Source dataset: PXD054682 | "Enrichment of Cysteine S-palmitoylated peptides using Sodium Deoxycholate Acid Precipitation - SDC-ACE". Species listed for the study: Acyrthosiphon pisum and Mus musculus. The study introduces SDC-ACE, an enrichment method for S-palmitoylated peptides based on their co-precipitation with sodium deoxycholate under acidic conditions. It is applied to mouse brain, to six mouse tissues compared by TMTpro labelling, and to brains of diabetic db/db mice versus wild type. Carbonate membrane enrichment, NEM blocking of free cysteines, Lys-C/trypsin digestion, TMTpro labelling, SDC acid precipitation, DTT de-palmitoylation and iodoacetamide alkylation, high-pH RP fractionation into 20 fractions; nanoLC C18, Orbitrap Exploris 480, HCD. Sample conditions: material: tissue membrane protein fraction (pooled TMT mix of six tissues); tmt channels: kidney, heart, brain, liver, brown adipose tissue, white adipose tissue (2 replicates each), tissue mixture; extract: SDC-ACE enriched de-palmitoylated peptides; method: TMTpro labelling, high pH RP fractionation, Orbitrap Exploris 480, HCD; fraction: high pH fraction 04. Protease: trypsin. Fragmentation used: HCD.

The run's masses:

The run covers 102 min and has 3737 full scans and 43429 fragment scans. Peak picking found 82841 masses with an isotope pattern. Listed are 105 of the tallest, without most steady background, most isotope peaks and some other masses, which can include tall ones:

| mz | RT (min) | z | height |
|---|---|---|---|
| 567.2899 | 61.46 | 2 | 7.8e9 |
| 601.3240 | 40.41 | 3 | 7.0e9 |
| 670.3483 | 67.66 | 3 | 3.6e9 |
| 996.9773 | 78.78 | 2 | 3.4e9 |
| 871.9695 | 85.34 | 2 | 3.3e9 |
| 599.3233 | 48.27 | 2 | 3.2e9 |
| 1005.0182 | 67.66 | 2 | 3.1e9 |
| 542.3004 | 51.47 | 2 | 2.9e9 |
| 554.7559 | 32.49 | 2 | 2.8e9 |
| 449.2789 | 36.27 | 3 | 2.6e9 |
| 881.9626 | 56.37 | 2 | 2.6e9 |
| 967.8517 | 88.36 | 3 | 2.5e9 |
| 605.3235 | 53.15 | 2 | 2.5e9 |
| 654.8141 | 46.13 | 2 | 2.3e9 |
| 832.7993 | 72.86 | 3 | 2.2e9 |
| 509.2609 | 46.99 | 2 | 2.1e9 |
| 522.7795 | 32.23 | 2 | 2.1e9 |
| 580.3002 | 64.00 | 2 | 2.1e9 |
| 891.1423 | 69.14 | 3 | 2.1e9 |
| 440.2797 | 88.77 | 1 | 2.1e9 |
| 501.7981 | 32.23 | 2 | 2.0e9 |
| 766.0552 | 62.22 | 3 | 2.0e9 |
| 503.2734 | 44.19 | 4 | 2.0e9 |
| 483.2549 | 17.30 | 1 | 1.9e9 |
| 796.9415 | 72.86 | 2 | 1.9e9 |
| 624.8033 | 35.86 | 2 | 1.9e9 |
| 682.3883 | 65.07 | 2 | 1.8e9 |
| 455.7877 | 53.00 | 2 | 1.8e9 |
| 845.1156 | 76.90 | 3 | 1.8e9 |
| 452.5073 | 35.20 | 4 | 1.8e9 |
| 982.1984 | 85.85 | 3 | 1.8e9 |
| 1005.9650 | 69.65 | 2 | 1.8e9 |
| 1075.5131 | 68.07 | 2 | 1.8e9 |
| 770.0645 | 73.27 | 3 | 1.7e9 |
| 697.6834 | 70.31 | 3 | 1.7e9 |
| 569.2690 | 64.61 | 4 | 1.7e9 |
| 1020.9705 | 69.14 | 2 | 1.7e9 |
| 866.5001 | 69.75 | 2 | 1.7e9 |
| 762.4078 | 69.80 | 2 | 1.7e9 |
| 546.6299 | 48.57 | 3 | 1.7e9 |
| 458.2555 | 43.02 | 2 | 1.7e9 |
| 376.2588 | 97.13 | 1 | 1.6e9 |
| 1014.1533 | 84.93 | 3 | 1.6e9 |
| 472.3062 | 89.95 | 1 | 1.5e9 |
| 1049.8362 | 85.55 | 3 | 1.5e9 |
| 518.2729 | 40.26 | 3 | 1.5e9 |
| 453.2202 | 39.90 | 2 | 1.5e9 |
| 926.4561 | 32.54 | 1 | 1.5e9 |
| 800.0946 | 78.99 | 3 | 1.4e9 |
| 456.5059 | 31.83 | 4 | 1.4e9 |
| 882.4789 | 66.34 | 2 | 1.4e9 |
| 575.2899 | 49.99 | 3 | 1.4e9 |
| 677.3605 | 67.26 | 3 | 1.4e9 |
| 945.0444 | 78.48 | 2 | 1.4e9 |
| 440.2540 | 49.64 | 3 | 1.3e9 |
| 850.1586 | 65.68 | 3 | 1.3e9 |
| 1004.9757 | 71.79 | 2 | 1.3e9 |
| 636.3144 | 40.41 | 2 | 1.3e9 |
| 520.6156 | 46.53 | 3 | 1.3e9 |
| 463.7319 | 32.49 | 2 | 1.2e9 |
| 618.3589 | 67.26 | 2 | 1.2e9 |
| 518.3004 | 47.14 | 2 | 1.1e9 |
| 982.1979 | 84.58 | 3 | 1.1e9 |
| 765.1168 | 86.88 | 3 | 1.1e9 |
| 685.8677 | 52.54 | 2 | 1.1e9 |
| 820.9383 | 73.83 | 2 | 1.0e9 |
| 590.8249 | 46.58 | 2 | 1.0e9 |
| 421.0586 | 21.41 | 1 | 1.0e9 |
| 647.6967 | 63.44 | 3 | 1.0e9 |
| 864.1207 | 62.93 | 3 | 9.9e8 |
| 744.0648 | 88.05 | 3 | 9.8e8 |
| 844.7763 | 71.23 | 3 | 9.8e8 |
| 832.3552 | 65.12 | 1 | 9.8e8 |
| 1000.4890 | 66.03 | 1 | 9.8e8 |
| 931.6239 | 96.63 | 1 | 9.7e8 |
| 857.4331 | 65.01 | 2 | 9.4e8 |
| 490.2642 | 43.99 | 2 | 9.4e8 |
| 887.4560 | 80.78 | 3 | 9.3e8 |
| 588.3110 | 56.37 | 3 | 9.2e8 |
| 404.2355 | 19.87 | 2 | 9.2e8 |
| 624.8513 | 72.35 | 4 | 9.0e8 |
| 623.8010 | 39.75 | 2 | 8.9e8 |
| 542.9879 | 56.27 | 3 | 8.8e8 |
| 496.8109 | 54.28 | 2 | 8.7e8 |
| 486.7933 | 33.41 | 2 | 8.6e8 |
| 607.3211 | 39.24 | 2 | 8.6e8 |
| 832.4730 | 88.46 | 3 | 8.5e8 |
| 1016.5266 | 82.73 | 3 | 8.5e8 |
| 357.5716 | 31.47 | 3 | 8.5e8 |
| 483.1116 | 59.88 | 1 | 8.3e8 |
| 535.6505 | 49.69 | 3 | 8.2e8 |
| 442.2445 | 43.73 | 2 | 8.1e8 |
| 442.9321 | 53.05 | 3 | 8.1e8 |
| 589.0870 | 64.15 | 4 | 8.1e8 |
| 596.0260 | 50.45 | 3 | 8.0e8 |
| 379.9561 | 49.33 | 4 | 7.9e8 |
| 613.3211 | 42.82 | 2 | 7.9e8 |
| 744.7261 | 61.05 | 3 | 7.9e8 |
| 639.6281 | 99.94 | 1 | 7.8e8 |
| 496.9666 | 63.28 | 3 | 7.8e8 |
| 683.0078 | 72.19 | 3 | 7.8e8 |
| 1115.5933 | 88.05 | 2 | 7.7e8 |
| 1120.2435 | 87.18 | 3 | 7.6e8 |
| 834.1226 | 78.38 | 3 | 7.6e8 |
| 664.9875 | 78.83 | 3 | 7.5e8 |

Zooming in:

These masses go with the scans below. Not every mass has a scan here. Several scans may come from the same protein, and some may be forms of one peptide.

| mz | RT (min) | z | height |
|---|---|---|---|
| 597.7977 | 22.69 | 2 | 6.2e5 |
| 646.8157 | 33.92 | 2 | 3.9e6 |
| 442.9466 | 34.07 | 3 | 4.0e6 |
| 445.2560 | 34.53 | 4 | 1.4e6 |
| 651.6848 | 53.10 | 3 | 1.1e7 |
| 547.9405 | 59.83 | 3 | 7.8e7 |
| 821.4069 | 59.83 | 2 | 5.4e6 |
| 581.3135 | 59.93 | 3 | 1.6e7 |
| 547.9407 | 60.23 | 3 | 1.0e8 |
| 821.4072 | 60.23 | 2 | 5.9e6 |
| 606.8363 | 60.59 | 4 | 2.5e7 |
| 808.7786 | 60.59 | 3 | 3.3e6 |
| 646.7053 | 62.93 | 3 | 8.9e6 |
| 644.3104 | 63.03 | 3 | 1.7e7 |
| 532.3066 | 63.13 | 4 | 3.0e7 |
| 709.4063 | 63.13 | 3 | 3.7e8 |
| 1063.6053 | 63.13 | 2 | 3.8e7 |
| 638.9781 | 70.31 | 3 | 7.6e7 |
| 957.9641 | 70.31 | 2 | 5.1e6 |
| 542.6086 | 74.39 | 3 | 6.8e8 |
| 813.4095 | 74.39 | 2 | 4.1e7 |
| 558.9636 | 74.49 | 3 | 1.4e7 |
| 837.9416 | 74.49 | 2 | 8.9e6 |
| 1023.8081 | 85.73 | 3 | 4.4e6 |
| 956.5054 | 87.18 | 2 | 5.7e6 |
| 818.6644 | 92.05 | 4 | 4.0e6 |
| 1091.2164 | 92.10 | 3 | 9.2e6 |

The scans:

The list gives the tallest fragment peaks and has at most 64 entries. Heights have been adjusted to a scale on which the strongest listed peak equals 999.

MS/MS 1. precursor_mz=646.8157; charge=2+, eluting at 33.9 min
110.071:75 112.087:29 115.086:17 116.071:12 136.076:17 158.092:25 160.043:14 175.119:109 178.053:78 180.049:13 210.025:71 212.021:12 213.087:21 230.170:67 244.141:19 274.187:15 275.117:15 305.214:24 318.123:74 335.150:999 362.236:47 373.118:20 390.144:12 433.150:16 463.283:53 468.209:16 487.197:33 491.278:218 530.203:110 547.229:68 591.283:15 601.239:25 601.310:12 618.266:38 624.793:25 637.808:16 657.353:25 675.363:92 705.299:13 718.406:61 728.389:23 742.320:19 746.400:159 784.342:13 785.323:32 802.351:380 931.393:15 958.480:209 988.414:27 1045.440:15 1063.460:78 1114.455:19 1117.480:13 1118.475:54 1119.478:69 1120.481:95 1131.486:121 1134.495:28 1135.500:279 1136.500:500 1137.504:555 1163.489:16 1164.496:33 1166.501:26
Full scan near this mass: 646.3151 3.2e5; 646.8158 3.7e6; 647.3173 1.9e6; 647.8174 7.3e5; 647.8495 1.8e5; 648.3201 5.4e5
Assignment: (tmtpro)-GEPSAPDC(cam)R
Posterior probability: 99%
Not ruled out: none close
Protein: Rho guanine nucleotide exchange factor 1 (Arhgef1, Q61210)
Peak annotations: 112.087 immonium R-NH3, 158.092 y1-NH3, 175.119 y1, 213.087 internal-PD, 305.214 whole tag, 318.123 y2-NH3, 335.150 y2, 362.236 b1, 373.118 internal-PDC(cam), 433.150 y3-NH3, 463.283 a2, 468.209 internal-PSAPD, 491.278 b2, 530.203 y4-NH3, 547.229 y4, 601.239 y5-NH3, 618.266 y5, 637.808 precursor-H2O^2, 657.353 b4-H2O, 675.363 b4, 705.299 y6, 718.406 a5, 728.389 b5-H2O, 746.400 b5, 784.342 y7-H2O, 785.323 y7-NH3, 802.351 y7, 931.393 y8, 958.480 b7

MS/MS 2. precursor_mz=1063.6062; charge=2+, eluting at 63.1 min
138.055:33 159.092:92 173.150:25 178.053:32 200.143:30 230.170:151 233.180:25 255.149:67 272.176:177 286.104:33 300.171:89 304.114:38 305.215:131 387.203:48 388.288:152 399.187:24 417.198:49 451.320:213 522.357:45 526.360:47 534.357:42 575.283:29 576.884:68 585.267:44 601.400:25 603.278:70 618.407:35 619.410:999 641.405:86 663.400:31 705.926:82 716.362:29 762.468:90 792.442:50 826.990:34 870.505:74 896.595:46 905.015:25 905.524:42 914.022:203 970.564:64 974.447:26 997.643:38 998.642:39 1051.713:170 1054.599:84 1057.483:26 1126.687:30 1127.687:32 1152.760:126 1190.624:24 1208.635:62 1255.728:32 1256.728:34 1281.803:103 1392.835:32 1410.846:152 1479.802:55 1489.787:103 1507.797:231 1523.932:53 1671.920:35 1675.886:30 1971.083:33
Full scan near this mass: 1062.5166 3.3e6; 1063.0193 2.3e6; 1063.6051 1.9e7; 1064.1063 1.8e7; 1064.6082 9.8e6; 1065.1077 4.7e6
Assignment: WLSSEIEETK(tmtpro)PAK(tmtpro)
Posterior probability: 99%
Not ruled out: none close
Protein: NADH dehydrogenase [ubiquinone] 1 alpha subcomplex subunit 9, mitochondrial (Ndufa9, Q9DC69)
Peak annotations: 159.092 immonium W, 272.176 a2, 286.104 internal-SSE-H2O, 300.171 b2, 304.114 internal-SSE, 305.215 whole tag, 387.203 b3, 417.198 internal-LSSE, 451.320 y1, 522.357 y2, 534.357 internal-TK(tmtpro), 575.283 a5, 585.267 b5-H2O, 601.400 y3-H2O, 603.278 b5, 619.410 y3, 641.405 y6^2, 663.400 internal-ETK(tmtpro), 705.926 y7^2, 716.362 b6, 762.468 y8^2, 792.442 internal-EETK(tmtpro), 826.990 y9^2, 870.505 y10^2, 905.015 y11-H2O^2, 905.524 y11-H2O^2 13C, 914.022 y11^2, 970.564 y12^2, 974.447 b8, 1051.713 y4, 1054.599 precursor-H2O^2, 1057.483 b9-H2O, 1152.760 y5, 1281.803 y6, 1392.835 y7-H2O, 1410.846 y7, 1479.802 a10, 1489.787 b10-H2O, 1507.797 b10, 1523.932 y8, 1675.886 b12

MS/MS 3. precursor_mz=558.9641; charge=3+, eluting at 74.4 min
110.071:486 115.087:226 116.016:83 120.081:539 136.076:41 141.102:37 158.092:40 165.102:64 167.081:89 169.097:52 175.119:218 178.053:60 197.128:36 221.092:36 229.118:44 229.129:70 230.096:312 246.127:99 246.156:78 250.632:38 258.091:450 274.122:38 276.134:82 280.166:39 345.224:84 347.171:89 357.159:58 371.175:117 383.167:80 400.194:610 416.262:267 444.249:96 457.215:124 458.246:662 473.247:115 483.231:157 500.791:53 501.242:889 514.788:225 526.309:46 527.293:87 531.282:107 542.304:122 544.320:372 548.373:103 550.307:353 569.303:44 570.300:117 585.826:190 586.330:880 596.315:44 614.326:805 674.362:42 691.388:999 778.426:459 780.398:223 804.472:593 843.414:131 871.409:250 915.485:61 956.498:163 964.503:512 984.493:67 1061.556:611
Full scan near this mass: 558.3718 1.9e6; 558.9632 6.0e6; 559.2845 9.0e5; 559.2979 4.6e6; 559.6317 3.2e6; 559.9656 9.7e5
Assignment: RAGDTIPC(cam)IFQAVAR
Posterior probability: 99%
Not ruled out: none close
Protein: Long-chain fatty acid transport protein 1 (Slc27a1, Q60714)
Peak annotations: 120.081 immonium F, 158.092 y1-NH3, 175.119 y1, 229.129 y2-NH3, 230.096 internal-PC(cam)-CO, 246.127 internal-C(cam)I-CO, 246.156 y2, 258.091 internal-PC(cam), 274.122 internal-C(cam)I, 276.134 internal-FQ, 345.224 y3, 347.171 internal-FQA, 371.175 internal-IPC(cam), 383.167 b4-NH3, 400.194 b4, 416.262 y4, 473.247 a5, 483.231 b5-H2O, 501.242 b5, 527.293 y5-NH3, 531.282 y9^2, 544.320 y5, 586.330 a6, 596.315 b6-H2O, 614.326 b6, 674.362 y6-NH3, 691.388 y6, 804.472 y7, 843.414 a8, 871.409 b8, 956.498 a9, 964.503 y8, 984.493 b9, 1061.556 y9

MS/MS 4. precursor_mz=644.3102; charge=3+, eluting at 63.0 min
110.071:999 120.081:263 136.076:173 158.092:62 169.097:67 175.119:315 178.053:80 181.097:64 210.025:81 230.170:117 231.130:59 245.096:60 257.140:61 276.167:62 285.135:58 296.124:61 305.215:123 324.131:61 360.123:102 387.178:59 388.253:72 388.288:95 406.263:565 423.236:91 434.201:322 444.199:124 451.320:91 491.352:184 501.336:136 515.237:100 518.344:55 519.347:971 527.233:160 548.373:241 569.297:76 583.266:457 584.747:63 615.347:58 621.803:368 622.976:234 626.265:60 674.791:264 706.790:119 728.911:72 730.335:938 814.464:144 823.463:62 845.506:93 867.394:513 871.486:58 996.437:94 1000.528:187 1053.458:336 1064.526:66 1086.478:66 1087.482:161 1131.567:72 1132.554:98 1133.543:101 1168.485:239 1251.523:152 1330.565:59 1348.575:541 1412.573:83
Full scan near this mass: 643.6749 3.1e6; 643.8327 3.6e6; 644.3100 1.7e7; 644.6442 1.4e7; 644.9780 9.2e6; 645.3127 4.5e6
Assignment: (tmtpro)-TIPM(ox)DGEHFC(cam)FTR
Posterior probability: 99%
Not ruled out: none close
Protein: Aldehyde dehydrogenase X, mitochondrial (Aldh1b1, Q9CZS1)
Peak annotations: 110.071 immonium H, 120.081 immonium F, 158.092 y1-NH3, 175.119 y1, 245.096 internal-PM(ox), 257.140 internal-HF-CO, 276.167 y2, 285.135 internal-HF, 305.215 whole tag, 324.131 internal-GEH, 360.123 internal-PM(ox)D, 406.263 b1, 423.236 y3, 434.201 y6^2, 491.352 a2, 501.336 b2-H2O, 519.347 b2, 527.233 y8^2, 583.266 y4, 584.747 y9^2, 622.976 precursor-CH4SO^3, 674.791 y11-CH4SO^2, 706.790 y11^2, 730.335 y5, 814.464 b5-CH4SO, 867.394 y6, 871.486 b6-CH4SO, 996.437 y7, 1000.528 b7-CH4SO, 1053.458 y8, 1064.526 b7, 1168.485 y9, 1251.523 y10-CH4SO, 1348.575 y11-CH4SO, 1412.573 y11

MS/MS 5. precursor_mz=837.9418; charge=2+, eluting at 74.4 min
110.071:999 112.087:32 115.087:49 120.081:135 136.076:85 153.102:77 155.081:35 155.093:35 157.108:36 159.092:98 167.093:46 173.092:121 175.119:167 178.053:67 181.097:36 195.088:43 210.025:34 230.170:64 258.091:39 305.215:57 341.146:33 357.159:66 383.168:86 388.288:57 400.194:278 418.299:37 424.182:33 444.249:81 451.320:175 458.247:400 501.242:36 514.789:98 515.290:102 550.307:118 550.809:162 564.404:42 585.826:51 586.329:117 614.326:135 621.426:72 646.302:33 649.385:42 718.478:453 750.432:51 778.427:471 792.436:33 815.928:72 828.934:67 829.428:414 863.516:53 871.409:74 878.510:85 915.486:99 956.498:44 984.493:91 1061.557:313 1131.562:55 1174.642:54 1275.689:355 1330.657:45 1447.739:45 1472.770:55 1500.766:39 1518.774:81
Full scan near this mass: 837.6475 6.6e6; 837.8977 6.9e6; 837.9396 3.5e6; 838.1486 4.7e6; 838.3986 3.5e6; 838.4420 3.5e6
Same neutral mass as scan 3, at another charge and at about the same time. Recurring here: scan 3's b4, b5, b6, b8, b9, y1 and y9.
Assignment: RAGDTIPC(cam)IFQAVAR
Posterior probability: 99%
Not ruled out: none close
Protein: Long-chain fatty acid transport protein 1 (Slc27a1, Q60714)
Peak annotations: 112.087 immonium R-NH3, 120.081 immonium F, 157.108 y1-H2O, 175.119 y1, 383.168 b4-NH3, 400.194 b4, 501.242 b5, 586.329 a6, 614.326 b6, 646.302 internal-PC(cam)IFQ, 828.934 precursor-H2O^2, 829.428 precursor-NH3^2, 871.409 b8, 956.498 a9, 984.493 b9, 1061.557 y9, 1131.562 b10, 1174.642 y10, 1275.689 y11, 1330.657 b12, 1447.739 y13, 1472.770 a14, 1500.766 b14, 1518.774 y14

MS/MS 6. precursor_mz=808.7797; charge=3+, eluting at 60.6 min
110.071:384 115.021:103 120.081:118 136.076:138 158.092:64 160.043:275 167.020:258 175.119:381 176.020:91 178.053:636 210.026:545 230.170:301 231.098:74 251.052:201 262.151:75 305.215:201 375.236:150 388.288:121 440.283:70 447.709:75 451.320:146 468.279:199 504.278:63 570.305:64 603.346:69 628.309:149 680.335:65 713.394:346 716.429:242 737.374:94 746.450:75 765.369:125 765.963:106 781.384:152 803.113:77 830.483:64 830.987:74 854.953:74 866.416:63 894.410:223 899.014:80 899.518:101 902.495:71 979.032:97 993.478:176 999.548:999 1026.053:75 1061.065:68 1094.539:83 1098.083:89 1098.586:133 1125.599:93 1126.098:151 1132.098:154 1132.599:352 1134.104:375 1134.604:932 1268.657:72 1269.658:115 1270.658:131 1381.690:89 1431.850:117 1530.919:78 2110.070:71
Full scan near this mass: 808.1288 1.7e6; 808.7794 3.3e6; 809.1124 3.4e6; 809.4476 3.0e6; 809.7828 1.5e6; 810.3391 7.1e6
Assignment: (tmtpro)-YC(cam)HEVK(tmtpro)PGEIVEISR
Posterior probability: 99%
Not ruled out: none close
Protein: Amidophosphoribosyltransferase (Ppat, Q8CIH9)
Peak annotations: 110.071 immonium H, 136.076 immonium Y, 158.092 y1-NH3, 175.119 y1, 262.151 y2, 305.215 whole tag, 375.236 y3, 440.283 a1, 447.709 b4^2, 468.279 b1, 504.278 y4, 603.346 y5, 628.309 b2, 713.394 b6^2, 716.429 y6, 737.374 a3, 765.369 b3, 765.963 y11^2, 830.483 y12^2, 830.987 y12^2 13C, 854.953 b9^2, 866.416 a4, 894.410 b4, 899.014 y13^2, 899.518 y13^2 13C, 902.495 y8, 979.032 y14^2, 993.478 b5, 999.548 y9, 1125.599 b14^2, 1126.098 b14^2 13C, 1431.850 y10, 1530.919 y11

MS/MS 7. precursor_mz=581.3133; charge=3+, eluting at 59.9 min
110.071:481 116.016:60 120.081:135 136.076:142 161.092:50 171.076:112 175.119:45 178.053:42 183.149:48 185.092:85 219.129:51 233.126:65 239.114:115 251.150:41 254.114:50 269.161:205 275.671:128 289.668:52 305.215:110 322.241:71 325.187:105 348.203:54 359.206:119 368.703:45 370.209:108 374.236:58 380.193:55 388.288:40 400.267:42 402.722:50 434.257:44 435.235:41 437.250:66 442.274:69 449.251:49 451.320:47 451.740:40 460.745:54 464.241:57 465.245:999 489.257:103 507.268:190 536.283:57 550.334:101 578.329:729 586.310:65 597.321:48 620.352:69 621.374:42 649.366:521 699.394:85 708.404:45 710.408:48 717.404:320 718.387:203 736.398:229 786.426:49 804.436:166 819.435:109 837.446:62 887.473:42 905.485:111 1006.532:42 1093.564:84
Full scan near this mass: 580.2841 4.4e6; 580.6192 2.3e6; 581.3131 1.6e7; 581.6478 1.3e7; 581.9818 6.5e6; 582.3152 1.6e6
Assignment: (tmtpro)-C(cam)IASTTSPLHTHL
Posterior probability: 99%
Not ruled out: none close
Protein: Prostaglandin F2 receptor negative regulator (Ptgfrn, Q9WV91)
Peak annotations: 110.071 immonium H, 185.092 internal-SP, 239.114 internal-HT, 251.150 y2-H2O, 269.161 y2, 305.215 whole tag, 348.203 internal-PLH, 359.206 y6^2, 370.209 y3, 402.722 y7^2, 435.235 internal-SPLH, 437.250 a1, 449.251 internal-PLHT, 465.245 b1, 489.257 y4-H2O, 507.268 y4, 550.334 a2, 578.329 b2, 586.310 internal-PLHTH, 620.352 y5, 621.374 a3, 649.366 b3, 699.394 y6-H2O, 708.404 a4, 717.404 y6, 718.387 b4-H2O, 736.398 b4, 786.426 y7-H2O, 804.436 y7, 819.435 b5-H2O, 837.446 b5, 887.473 y8-H2O, 905.485 y8, 1006.532 y9, 1093.564 y10

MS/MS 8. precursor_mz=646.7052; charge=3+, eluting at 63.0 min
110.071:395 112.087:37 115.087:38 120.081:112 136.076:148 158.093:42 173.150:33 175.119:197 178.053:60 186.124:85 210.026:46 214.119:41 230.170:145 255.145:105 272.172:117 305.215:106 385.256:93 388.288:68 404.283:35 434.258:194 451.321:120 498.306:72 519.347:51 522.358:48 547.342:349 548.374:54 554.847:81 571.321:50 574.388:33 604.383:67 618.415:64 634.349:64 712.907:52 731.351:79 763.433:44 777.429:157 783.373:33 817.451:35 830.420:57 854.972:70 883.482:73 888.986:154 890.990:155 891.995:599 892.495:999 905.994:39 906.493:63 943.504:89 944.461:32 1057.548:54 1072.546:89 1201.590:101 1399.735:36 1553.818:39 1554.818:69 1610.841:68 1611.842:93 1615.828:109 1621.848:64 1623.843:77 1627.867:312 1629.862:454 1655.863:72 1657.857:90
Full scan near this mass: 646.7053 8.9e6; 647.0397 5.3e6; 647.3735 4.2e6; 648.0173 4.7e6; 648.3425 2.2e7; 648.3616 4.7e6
Assignment: (tmtpro)-K(tmtpro)EELVC(cam)GELPR
Posterior probability: 99%
Not ruled out: none close
Protein: Xin actin-binding repeat-containing protein 1 (Xirp1, O70373)
Peak annotations: 112.087 immonium R-NH3, 158.093 y1-NH3, 175.119 y1, 255.145 y2-NH3, 272.172 y2, 305.215 whole tag, 385.256 y3, 498.306 b3^2, 554.847 b4^2, 571.321 y5, 604.383 b5^2, 712.907 b7^2, 731.351 y6, 777.429 b8^2, 830.420 y7, 943.504 y8, 1072.546 y9, 1201.590 y10

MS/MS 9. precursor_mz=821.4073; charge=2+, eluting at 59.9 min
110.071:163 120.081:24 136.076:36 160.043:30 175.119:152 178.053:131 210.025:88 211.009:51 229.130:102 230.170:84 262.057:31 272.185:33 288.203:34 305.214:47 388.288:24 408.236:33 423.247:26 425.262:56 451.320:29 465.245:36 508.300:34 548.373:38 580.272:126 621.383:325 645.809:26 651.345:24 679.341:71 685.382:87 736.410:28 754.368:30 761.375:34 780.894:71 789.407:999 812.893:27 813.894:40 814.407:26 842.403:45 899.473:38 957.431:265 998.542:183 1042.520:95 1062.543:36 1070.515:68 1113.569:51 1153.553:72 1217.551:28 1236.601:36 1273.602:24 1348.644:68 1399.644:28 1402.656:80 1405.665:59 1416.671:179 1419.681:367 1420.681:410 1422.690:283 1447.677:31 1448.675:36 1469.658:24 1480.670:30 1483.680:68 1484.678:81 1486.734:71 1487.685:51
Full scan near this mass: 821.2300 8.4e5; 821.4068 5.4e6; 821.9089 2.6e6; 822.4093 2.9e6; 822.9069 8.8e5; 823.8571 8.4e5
Assignment: (tmtpro)-C(cam)DVYDIM(ox)HLR
Posterior probability: 99%
Not ruled out: none close
Protein: NADH dehydrogenase [ubiquinone] 1 alpha subcomplex subunit 9, mitochondrial (Ndufa9, Q9DC69)
Peak annotations: 110.071 immonium H, 136.076 immonium Y, 175.119 y1, 288.203 y2, 305.214 whole tag, 408.236 y3-NH3, 425.262 y3, 465.245 b1, 508.300 y4-CH4SO, 580.272 b2, 621.383 y5-CH4SO, 651.345 a3, 679.341 b3, 685.382 y5, 736.410 y6-CH4SO, 789.407 precursor-CH4SO^2, 812.893 precursor-NH3^2, 814.407 a4, 842.403 b4, 899.473 y7-CH4SO, 957.431 b5, 998.542 y8-CH4SO, 1042.520 a6, 1062.543 y8, 1070.515 b6, 1113.569 y9-CH4SO, 1153.553 b7-CH4SO, 1217.551 b7

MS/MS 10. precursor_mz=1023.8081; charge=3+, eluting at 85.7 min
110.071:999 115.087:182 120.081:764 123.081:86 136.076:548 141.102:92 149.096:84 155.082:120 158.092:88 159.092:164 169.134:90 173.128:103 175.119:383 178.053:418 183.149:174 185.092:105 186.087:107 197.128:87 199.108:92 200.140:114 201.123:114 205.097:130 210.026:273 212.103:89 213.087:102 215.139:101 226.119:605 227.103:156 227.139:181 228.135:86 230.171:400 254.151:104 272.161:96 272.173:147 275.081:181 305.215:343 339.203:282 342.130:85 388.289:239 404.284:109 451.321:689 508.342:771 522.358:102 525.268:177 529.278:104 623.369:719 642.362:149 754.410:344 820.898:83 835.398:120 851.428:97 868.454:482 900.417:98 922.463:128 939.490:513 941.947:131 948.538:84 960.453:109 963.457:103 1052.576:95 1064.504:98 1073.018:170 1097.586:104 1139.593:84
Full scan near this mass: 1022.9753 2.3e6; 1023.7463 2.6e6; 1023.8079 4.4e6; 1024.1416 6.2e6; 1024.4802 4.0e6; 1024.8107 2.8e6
Assignment: FGVPQIGEFYGATEC(cam)NC(cam)SIANMDGK(tmtpro)
Posterior probability: 90%
Not ruled out: none close
Protein: Long-chain fatty acid transport protein 1 (Slc27a1, Q60714)
Peak annotations: 120.081 immonium F, 136.076 immonium Y, 205.097 b2, 254.151 internal-GVP, 272.161 internal-SIA, 305.215 whole tag, 339.203 internal-PQI, 451.321 y1, 508.342 y2, 525.268 internal-PQIGE, 529.278 b5, 623.369 y3, 642.362 b6, 754.410 y4, 851.428 y5-NH3, 868.454 y5, 922.463 y6-NH3, 939.490 y6, 1052.576 y7

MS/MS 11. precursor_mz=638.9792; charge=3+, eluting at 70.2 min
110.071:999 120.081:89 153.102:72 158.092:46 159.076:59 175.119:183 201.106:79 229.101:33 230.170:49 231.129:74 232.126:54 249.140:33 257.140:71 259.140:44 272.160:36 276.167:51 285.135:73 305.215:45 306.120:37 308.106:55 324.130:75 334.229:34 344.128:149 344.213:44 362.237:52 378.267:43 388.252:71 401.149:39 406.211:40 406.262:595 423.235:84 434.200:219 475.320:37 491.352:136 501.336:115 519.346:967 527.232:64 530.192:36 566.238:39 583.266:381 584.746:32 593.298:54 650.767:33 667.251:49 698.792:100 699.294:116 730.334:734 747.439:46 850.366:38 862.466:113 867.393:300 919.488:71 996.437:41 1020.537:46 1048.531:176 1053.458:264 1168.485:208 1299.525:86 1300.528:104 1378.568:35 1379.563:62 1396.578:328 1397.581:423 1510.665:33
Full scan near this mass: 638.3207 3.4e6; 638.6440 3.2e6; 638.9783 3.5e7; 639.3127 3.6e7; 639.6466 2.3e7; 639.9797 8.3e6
Compared with scan 4, this peptide measures about 15.99 Da lighter. The peaks in common include scan 4's y5, y6, y6^2, y7, y8, y8^2, y9 and y9^2. Moved by the same mass, divided by the ion's charge: scan 4's b7 to 1048.531, y11 to 1396.578, y11^2 to 698.792.
Assignment: (tmtpro)-TIPMDGEHFC(cam)FTR
Posterior probability: 99%
Not ruled out: none close
Protein: Aldehyde dehydrogenase X, mitochondrial (Aldh1b1, Q9CZS1)
Peak annotations: 110.071 immonium H, 120.081 immonium F, 158.092 y1-NH3, 175.119 y1, 201.106 internal-PM-CO, 229.101 internal-PM, 257.140 internal-HF-CO, 259.140 y2-NH3, 276.167 y2, 285.135 internal-HF, 305.215 whole tag, 306.120 internal-GEH-H2O, 308.106 internal-FC(cam), 324.130 internal-GEH, 344.128 internal-PMD, 378.267 a1, 401.149 internal-PMDG, 406.211 y3-NH3, 406.262 b1, 423.235 y3, 434.200 y6^2, 491.352 a2, 501.336 b2-H2O, 519.346 b2, 527.232 y8^2, 530.192 internal-PMDGE, 566.238 y4-NH3, 583.266 y4, 584.746 y9^2, 593.298 b8^2, 667.251 internal-PMDGEH, 698.792 y11^2, 699.294 y11^2 13C, 730.334 y5, 747.439 b4, 850.366 y6-NH3, 862.466 b5, 867.393 y6, 919.488 b6, 996.437 y7, 1020.537 a7, 1048.531 b7, 1053.458 y8, 1168.485 y9, 1299.525 y10, 1300.528 y10 13C, 1378.568 y11-H2O, 1379.563 y11-NH3, 1396.578 y11, 1397.581 y11 13C

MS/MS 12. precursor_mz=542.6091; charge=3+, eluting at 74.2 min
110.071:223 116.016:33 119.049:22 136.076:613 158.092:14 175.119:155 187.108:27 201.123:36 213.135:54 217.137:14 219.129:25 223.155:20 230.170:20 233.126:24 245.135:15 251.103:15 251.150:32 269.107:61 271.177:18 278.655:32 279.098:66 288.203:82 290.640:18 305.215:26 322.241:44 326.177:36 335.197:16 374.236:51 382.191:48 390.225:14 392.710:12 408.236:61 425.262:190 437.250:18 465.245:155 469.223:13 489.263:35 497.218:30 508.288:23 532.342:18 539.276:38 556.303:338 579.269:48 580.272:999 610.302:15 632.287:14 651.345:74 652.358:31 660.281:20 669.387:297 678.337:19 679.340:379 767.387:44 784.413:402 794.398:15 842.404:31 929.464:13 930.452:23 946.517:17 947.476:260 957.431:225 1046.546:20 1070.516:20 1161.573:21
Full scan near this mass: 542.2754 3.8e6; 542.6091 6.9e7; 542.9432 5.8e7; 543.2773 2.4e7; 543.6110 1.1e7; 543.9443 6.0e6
Compared with scan 9, this peptide measures about 15.99 Da lighter. Shared peaks include that scan's b2, b3, b4, b5, b6, y1, y2 and y3. Shifted by that mass: that scan's y5 to 669.387, y8 to 1046.546.
Assignment: (tmtpro)-C(cam)DVYDIMHLR
Posterior probability: 99%
Not ruled out: none close
Protein: NADH dehydrogenase [ubiquinone] 1 alpha subcomplex subunit 9, mitochondrial (Ndufa9, Q9DC69)
Peak annotations: 110.071 immonium H, 136.076 immonium Y, 158.092 y1-NH3, 175.119 y1, 213.135 y3^2, 223.155 internal-HL-CO, 251.103 internal-YD-CO, 251.150 internal-HL, 269.107 internal-MH, 271.177 y2-NH3, 278.655 y4^2, 279.098 internal-YD, 288.203 y2, 305.215 whole tag, 335.197 y5^2, 382.191 internal-IMH, 392.710 y6^2, 408.236 y3-NH3, 425.262 y3, 437.250 a1, 465.245 b1, 497.218 internal-DIMH, 539.276 y4-NH3, 556.303 y4, 580.272 b2, 651.345 a3, 652.358 y5-NH3, 669.387 y5, 679.340 b3, 767.387 y6-NH3, 784.413 y6, 842.404 b4, 929.464 y7-H2O, 930.452 y7-NH3, 947.476 y7, 957.431 b5, 1046.546 y8, 1070.516 b6, 1161.573 y9

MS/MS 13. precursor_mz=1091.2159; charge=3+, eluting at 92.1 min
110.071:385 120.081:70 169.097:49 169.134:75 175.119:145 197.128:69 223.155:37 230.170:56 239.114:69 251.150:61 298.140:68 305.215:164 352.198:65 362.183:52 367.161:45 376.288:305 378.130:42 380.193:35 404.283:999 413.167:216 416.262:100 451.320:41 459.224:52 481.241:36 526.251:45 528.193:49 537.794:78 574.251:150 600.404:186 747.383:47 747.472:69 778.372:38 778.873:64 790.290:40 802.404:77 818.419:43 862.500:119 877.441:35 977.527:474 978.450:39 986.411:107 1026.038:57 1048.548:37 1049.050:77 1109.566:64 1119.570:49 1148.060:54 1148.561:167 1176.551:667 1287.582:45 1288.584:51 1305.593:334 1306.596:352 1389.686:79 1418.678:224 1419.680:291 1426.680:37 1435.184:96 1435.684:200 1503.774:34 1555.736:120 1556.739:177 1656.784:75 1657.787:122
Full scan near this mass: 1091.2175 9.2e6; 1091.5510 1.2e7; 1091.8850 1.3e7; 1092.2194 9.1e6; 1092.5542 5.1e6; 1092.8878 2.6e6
Assignment: (tmtpro)-VPVFDDPAEDLLTHLEPTC(cam)AAMEAAVR
Posterior probability: 99%
Not ruled out: none close
Protein: Dual specificity phosphatase 28 (Dusp28, Q8BTR5)
Peak annotations: 110.071 immonium H, 120.081 immonium F, 169.097 internal-PA, 169.134 internal-PV-CO, 175.119 y1, 197.128 internal-PV, 223.155 internal-HL-CO, 239.114 internal-TH, 251.150 internal-HL, 298.140 internal-PAE, 305.215 whole tag, 352.198 internal-LTH, 362.183 internal-HLE-H2O, 376.288 a1, 378.130 internal-FDD, 380.193 internal-HLE, 404.283 b1, 413.167 internal-DPAE, 416.262 y4, 459.224 internal-PVFD, 481.241 internal-THLE, 526.251 internal-PAEDL, 574.251 internal-PVFDD, 600.404 b3, 747.383 y7, 747.472 b4, 778.372 y14^2, 778.873 y14^2 13C, 818.419 y8, 862.500 b5, 977.527 b6, 978.450 y9, 1048.548 b16^2, 1049.050 b16^2 13C, 1148.060 y21^2, 1176.551 y11, 1287.582 y12-H2O, 1288.584 y12-H2O 13C, 1305.593 y12, 1306.596 y12 13C, 1389.686 b10, 1418.678 y13, 1419.680 b23-H2O^2, 1555.736 y14, 1556.739 y14 13C, 1656.784 y15, 1657.787 y15 13C

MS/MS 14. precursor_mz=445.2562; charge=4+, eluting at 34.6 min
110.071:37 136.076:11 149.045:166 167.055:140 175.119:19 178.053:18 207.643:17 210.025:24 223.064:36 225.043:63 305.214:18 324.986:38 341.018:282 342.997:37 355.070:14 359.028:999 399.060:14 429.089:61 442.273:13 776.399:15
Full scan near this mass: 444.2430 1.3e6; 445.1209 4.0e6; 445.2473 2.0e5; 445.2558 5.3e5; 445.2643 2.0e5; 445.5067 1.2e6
Assignment: (tmtpro)-HQQAC(cam)LREK(tmtpro)
Posterior probability: 60%
Not ruled out: none close
Protein: Pleckstrin homology domain containing, family A member 5 (Plekha5, E9Q6H8), if the peptide is right
Peak annotations: 110.071 immonium H, 305.214 whole tag, 442.273 b1

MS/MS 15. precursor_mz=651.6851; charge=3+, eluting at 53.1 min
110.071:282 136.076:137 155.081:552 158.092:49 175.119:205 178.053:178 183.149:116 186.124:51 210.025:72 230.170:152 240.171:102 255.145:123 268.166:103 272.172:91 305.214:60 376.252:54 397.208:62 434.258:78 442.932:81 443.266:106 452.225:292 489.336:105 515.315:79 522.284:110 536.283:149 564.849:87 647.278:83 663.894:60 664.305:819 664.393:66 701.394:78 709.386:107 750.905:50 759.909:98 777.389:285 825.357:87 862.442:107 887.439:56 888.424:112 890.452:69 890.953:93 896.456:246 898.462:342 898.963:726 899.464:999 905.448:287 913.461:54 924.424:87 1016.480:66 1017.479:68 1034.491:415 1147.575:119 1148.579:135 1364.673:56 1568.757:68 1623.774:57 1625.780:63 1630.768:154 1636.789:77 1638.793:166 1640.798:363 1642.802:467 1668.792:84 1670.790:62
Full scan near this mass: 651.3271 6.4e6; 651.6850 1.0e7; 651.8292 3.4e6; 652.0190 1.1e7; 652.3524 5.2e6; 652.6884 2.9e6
Assignment: (tmtpro)-EYK(tmtpro)VC(cam)ETYPR
Posterior probability: 90%
Not ruled out: none close
Protein: Phosphatidylinositol-3,5-bisphosphate 3-phosphatase MTMR6 (Mtmr6, Q8VE11)
Peak annotations: 136.076 immonium Y, 158.092 y1-NH3, 175.119 y1, 255.145 y2-NH3, 272.172 y2, 305.214 whole tag, 434.258 b1, 515.315 b3^2, 536.283 y4, 564.849 b4^2, 709.386 b6^2, 750.905 b7-H2O^2, 759.909 b7^2, 825.357 y6, 924.424 y7

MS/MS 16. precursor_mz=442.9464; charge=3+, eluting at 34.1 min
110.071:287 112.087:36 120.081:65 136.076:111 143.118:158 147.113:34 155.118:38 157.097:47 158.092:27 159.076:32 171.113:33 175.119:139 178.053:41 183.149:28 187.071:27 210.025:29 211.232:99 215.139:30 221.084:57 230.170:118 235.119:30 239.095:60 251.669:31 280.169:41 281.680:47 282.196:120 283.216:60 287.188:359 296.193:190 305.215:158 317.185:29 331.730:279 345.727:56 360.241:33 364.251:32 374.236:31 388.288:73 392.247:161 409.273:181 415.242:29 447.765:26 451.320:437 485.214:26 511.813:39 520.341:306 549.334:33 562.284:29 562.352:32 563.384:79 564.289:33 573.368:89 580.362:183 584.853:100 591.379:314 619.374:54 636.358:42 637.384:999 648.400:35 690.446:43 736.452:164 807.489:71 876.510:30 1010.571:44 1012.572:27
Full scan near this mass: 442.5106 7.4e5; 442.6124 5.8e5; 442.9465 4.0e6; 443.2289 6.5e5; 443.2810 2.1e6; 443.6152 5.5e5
Assignment: SK(tmtpro)AVGEK(tmtpro)
Posterior probability: 98%
Not ruled out: none close
Protein: NADH dehydrogenase [ubiquinone] 1 alpha subcomplex subunit 9, mitochondrial (Ndufa9, Q9DC69)
Peak annotations: 143.118 internal-AV-CO, 157.097 internal-VG, 159.076 internal-GE-CO, 171.113 internal-AV, 187.071 internal-GE, 251.669 b2-H2O^2, 281.680 y2-H2O^2, 287.188 b3-H2O^2, 296.193 b3^2, 305.215 whole tag, 345.727 b4^2, 374.236 b5^2, 451.320 y1, 520.341 b2, 562.352 y2-H2O, 563.384 a3, 573.368 b3-H2O, 580.362 y2, 591.379 b3, 619.374 y3-H2O, 637.384 y3, 690.446 b4, 736.452 y4, 807.489 y5, 876.510 b6

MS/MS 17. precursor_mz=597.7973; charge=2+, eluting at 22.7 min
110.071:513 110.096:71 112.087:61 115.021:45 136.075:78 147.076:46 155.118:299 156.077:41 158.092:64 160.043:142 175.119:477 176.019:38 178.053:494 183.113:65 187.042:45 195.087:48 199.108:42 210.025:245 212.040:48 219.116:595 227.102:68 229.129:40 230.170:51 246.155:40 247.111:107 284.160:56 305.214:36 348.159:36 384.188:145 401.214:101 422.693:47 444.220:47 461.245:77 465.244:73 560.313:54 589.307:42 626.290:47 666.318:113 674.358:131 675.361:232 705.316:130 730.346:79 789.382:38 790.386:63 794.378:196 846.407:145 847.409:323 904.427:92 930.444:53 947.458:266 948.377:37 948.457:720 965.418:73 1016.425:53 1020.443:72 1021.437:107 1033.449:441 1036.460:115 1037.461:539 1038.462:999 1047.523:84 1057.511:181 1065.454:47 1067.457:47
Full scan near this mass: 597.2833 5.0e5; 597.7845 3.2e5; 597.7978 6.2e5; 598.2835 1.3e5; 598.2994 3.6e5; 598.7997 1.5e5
Assignment: (tmtpro)-C(cam)SNQPER
Posterior probability: 85%
Not ruled out: none close
Protein: Tubulin-specific chaperone E (Tbce, Q8CIV8)
Peak annotations: 112.087 immonium R-NH3, 158.092 y1-NH3, 175.119 y1, 305.214 whole tag, 384.188 y3-NH3, 401.214 y3, 465.244 b1, 626.290 y5-NH3, 666.318 b3, 730.346 y6, 794.378 b4

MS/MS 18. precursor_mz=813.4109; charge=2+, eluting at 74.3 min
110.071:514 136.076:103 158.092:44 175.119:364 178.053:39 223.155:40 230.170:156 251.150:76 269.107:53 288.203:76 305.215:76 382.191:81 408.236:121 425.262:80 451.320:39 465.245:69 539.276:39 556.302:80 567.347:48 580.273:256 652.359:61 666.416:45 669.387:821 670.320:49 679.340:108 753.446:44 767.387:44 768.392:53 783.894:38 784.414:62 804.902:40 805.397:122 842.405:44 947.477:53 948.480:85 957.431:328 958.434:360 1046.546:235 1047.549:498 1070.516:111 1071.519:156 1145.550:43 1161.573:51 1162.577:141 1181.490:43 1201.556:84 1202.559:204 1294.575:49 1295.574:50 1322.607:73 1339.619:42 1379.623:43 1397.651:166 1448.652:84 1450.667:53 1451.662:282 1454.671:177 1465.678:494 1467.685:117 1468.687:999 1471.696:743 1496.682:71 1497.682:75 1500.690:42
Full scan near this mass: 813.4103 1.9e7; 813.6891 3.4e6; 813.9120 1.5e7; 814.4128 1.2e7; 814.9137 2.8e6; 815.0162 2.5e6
The same neutral mass as scan 12, at another charge and at about the same time. Shared peaks include scan 12's y2, y3, y4, y5, y6, y7, y8 and y9.
Assignment: (tmtpro)-C(cam)DVYDIMHLR
Posterior probability: 99%
Not ruled out: none close
Protein: NADH dehydrogenase [ubiquinone] 1 alpha subcomplex subunit 9, mitochondrial (Ndufa9, Q9DC69)
Peak annotations: 110.071 immonium H, 136.076 immonium Y, 158.092 y1-NH3, 175.119 y1, 288.203 y2, 305.215 whole tag, 382.191 internal-IMH, 408.236 y3-NH3, 425.262 y3, 465.245 b1, 539.276 y4-NH3, 556.302 y4, 580.273 b2, 652.359 y5-NH3, 669.387 y5, 679.340 b3, 767.387 y6-NH3, 784.414 y6, 804.902 precursor-NH3^2, 842.405 b4, 947.477 y7, 957.431 b5, 958.434 b5 13C, 1046.546 y8, 1070.516 b6, 1161.573 y9, 1201.556 b7

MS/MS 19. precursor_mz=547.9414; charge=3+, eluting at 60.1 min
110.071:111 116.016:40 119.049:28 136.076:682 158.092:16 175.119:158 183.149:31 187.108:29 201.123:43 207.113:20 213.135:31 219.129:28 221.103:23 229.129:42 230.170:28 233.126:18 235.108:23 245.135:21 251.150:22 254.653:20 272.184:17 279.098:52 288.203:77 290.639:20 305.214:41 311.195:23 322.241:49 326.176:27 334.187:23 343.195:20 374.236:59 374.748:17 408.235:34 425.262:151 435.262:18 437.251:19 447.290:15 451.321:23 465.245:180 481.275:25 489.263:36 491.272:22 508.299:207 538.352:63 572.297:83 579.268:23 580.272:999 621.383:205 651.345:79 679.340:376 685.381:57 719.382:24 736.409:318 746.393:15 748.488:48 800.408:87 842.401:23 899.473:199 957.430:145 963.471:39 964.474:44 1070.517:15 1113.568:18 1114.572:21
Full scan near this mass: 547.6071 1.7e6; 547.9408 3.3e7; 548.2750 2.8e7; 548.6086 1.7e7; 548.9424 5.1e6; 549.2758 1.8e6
Same neutral mass as scan 9, in a different charge state and at about the same time. The peaks in common include scan 9's b3, b4, b5, b6, y1, y2, y3 and y5.
Assignment: (tmtpro)-C(cam)DVYDIM(ox)HLR
Posterior probability: 99%
Not ruled out: none close
Protein: NADH dehydrogenase [ubiquinone] 1 alpha subcomplex subunit 9, mitochondrial (Ndufa9, Q9DC69)
Peak annotations: 110.071 immonium H, 136.076 immonium Y, 158.092 y1-NH3, 175.119 y1, 213.135 y3^2, 251.150 internal-HL, 279.098 internal-YD, 288.203 y2, 305.214 whole tag, 311.195 y5-CH4SO^2, 343.195 y5^2, 408.235 y3-NH3, 425.262 y3, 437.251 a1, 465.245 b1, 508.299 y4-CH4SO, 572.297 y4, 580.272 b2, 621.383 y5-CH4SO, 651.345 a3, 679.340 b3, 685.381 y5, 736.409 y6-CH4SO, 800.408 y6, 842.401 b4, 899.473 y7-CH4SO, 957.430 b5, 963.471 y7, 964.474 y7 13C, 1070.517 b6, 1113.568 y9-CH4SO, 1114.572 y9-CH4SO 13C

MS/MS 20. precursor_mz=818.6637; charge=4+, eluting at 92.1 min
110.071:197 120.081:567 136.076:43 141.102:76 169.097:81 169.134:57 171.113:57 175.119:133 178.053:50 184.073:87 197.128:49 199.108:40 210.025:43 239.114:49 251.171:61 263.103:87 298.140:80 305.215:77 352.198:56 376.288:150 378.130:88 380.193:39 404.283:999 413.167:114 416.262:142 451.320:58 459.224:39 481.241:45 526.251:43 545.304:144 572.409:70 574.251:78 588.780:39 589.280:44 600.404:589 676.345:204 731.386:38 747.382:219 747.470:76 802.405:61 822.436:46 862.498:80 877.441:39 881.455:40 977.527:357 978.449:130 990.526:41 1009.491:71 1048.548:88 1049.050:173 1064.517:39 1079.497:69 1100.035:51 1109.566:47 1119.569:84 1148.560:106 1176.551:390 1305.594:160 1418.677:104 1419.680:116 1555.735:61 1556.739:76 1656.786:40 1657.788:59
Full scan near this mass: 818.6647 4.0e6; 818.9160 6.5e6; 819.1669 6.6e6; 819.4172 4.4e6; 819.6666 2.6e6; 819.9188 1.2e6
The same neutral mass as scan 13, in a different charge state and at about the same time. The peaks in common include that scan's y4, y7, y9, y11, y12, y13, y14 and y15.
Assignment: (tmtpro)-VPVFDDPAEDLLTHLEPTC(cam)AAMEAAVR
Posterior probability: 99%
Not ruled out: none close
Protein: Dual specificity phosphatase 28 (Dusp28, Q8BTR5)
Peak annotations: 110.071 immonium H, 120.081 immonium F, 141.102 internal-PA-CO, 169.097 internal-PA, 169.134 internal-PV-CO, 171.113 internal-AV, 175.119 y1, 197.128 internal-PV, 199.108 internal-PT, 239.114 internal-TH, 263.103 internal-FD, 298.140 internal-PAE, 305.215 whole tag, 352.198 internal-LTH, 376.288 a1, 378.130 internal-FDD, 380.193 internal-HLE, 404.283 b1, 413.167 internal-DPAE, 416.262 y4, 459.224 internal-PVFD, 481.241 internal-THLE, 526.251 internal-PAEDL, 545.304 y5, 572.409 a3, 574.251 internal-PVFDD, 588.780 y11^2, 589.280 y11^2 13C, 600.404 b3, 676.345 y6, 747.382 y7, 747.470 b4, 862.498 b5, 977.527 b6, 978.449 y9, 1048.548 b16^2, 1049.050 b16^2 13C, 1079.497 y10, 1176.551 y11, 1305.594 y12, 1418.677 y13, 1419.680 b23-H2O^2, 1555.735 y14, 1556.739 y14 13C, 1656.786 y15, 1657.788 y15 13C

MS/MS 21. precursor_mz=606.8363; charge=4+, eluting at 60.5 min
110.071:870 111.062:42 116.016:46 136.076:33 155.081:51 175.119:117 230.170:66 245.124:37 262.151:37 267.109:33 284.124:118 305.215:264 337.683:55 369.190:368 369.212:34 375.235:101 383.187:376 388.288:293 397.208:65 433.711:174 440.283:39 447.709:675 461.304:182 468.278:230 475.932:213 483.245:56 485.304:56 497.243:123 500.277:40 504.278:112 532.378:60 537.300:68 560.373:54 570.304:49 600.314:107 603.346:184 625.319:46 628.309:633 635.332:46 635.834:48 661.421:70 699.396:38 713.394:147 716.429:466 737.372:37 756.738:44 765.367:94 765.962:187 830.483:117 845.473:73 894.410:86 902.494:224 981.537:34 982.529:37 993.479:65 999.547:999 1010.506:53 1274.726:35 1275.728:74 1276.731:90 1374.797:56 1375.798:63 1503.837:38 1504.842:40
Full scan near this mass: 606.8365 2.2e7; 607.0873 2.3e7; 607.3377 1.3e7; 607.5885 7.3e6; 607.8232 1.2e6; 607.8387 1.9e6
Same neutral mass as scan 6, at another charge and at about the same time. Shared peaks include that scan's y3, y4, y5, y6, y8, y9, y11^2 and y12^2.
Assignment: (tmtpro)-YC(cam)HEVK(tmtpro)PGEIVEISR
Posterior probability: 99%
Not ruled out: none close
Protein: Amidophosphoribosyltransferase (Ppat, Q8CIH9)
Peak annotations: 110.071 immonium H, 136.076 immonium Y, 155.081 internal-PG, 175.119 y1, 245.124 y2-NH3, 262.151 y2, 267.109 internal-HE, 284.124 internal-PGE, 305.215 whole tag, 375.235 y3, 383.187 b3^2, 397.208 internal-PGEI, 440.283 a1, 447.709 b4^2, 468.278 b1, 475.932 b6^3, 497.243 b5^2, 500.277 y9^2, 504.278 y4, 532.378 internal-VK(tmtpro), 570.304 b9^3, 600.314 a2, 603.346 y5, 625.319 internal-PGEIVE, 628.309 b2, 661.421 internal-EVK(tmtpro), 713.394 b6^2, 716.429 y6, 737.372 a3, 765.367 b3, 765.962 y11^2, 830.483 y12^2, 845.473 y7, 894.410 b4, 902.494 y8, 981.537 y9-H2O, 982.529 y9-NH3, 993.479 b5, 999.547 y9

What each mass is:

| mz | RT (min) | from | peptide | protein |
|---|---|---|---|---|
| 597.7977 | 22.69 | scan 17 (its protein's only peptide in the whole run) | (tmtpro)-C(cam)SNQPER | Tbce (rests on one peptide) |
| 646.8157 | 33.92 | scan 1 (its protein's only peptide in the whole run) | (tmtpro)-GEPSAPDC(cam)R | Arhgef1 (rests on one peptide) |
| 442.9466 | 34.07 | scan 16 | SK(tmtpro)AVGEK(tmtpro) | Ndufa9 |
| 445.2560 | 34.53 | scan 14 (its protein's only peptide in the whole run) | (tmtpro)-HQQAC(cam)LREK(tmtpro) (uncertain) | Plekha5, if the peptide is right (rests on one peptide) |
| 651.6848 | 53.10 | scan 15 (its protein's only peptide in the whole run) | (tmtpro)-EYK(tmtpro)VC(cam)ETYPR | Mtmr6 (rests on one peptide) |
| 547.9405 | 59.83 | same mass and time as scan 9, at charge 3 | (tmtpro)-C(cam)DVYDIM(ox)HLR | Ndufa9 |
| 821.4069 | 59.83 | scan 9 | (tmtpro)-C(cam)DVYDIM(ox)HLR | Ndufa9 |
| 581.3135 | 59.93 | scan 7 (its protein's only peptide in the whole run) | (tmtpro)-C(cam)IASTTSPLHTHL | Ptgfrn (rests on one peptide) |
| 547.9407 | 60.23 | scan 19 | (tmtpro)-C(cam)DVYDIM(ox)HLR | Ndufa9 |
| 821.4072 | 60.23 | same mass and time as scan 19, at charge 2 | (tmtpro)-C(cam)DVYDIM(ox)HLR | Ndufa9 |
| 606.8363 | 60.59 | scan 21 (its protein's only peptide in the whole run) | (tmtpro)-YC(cam)HEVK(tmtpro)PGEIVEISR | Ppat (rests on one peptide) |
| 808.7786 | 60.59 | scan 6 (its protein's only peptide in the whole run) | (tmtpro)-YC(cam)HEVK(tmtpro)PGEIVEISR | Ppat (rests on one peptide) |
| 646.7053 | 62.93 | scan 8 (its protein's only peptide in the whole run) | (tmtpro)-K(tmtpro)EELVC(cam)GELPR | Xirp1 (rests on one peptide) |
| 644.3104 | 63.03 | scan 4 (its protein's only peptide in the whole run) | (tmtpro)-TIPM(ox)DGEHFC(cam)FTR | Aldh1b1 (rests on one peptide) |
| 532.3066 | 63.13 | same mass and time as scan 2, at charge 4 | WLSSEIEETK(tmtpro)PAK(tmtpro) | Ndufa9 |
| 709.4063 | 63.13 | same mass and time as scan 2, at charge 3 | WLSSEIEETK(tmtpro)PAK(tmtpro) | Ndufa9 |
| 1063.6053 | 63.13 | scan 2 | WLSSEIEETK(tmtpro)PAK(tmtpro) | Ndufa9 |
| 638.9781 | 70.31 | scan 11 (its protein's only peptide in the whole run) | (tmtpro)-TIPMDGEHFC(cam)FTR | Aldh1b1 (rests on one peptide) |
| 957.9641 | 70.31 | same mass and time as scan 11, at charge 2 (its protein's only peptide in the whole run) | (tmtpro)-TIPMDGEHFC(cam)FTR | Aldh1b1 (rests on one peptide) |
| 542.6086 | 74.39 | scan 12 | (tmtpro)-C(cam)DVYDIMHLR | Ndufa9 |
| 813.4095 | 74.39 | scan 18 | (tmtpro)-C(cam)DVYDIMHLR | Ndufa9 |
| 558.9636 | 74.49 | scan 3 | RAGDTIPC(cam)IFQAVAR | Slc27a1 |
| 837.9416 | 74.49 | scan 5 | RAGDTIPC(cam)IFQAVAR | Slc27a1 |
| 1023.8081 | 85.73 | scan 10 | FGVPQIGEFYGATEC(cam)NC(cam)SIANMDGK(tmtpro) | Slc27a1 |
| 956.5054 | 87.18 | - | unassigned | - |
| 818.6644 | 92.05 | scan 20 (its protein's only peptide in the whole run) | (tmtpro)-VPVFDDPAEDLLTHLEPTC(cam)AAMEAAVR | Dusp28 (rests on one peptide) |
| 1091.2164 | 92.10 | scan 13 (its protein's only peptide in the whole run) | (tmtpro)-VPVFDDPAEDLLTHLEPTC(cam)AAMEAAVR | Dusp28 (rests on one peptide) |

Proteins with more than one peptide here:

- Scans 2, 9, 12, 16, 18 and 19: 3 peptides of NADH dehydrogenase [ubiquinone] 1 alpha subcomplex subunit 9, mitochondrial (Ndufa9, Q9DC69). These scans cover residues 86-95, 183-189 and 361-373 of its 377 residues.
- Scans 3, 5 and 10: 2 peptides of Long-chain fatty acid transport protein 1 (Slc27a1, Q60714). These scans cover residues 73-87 and 378-402 of its 646 residues.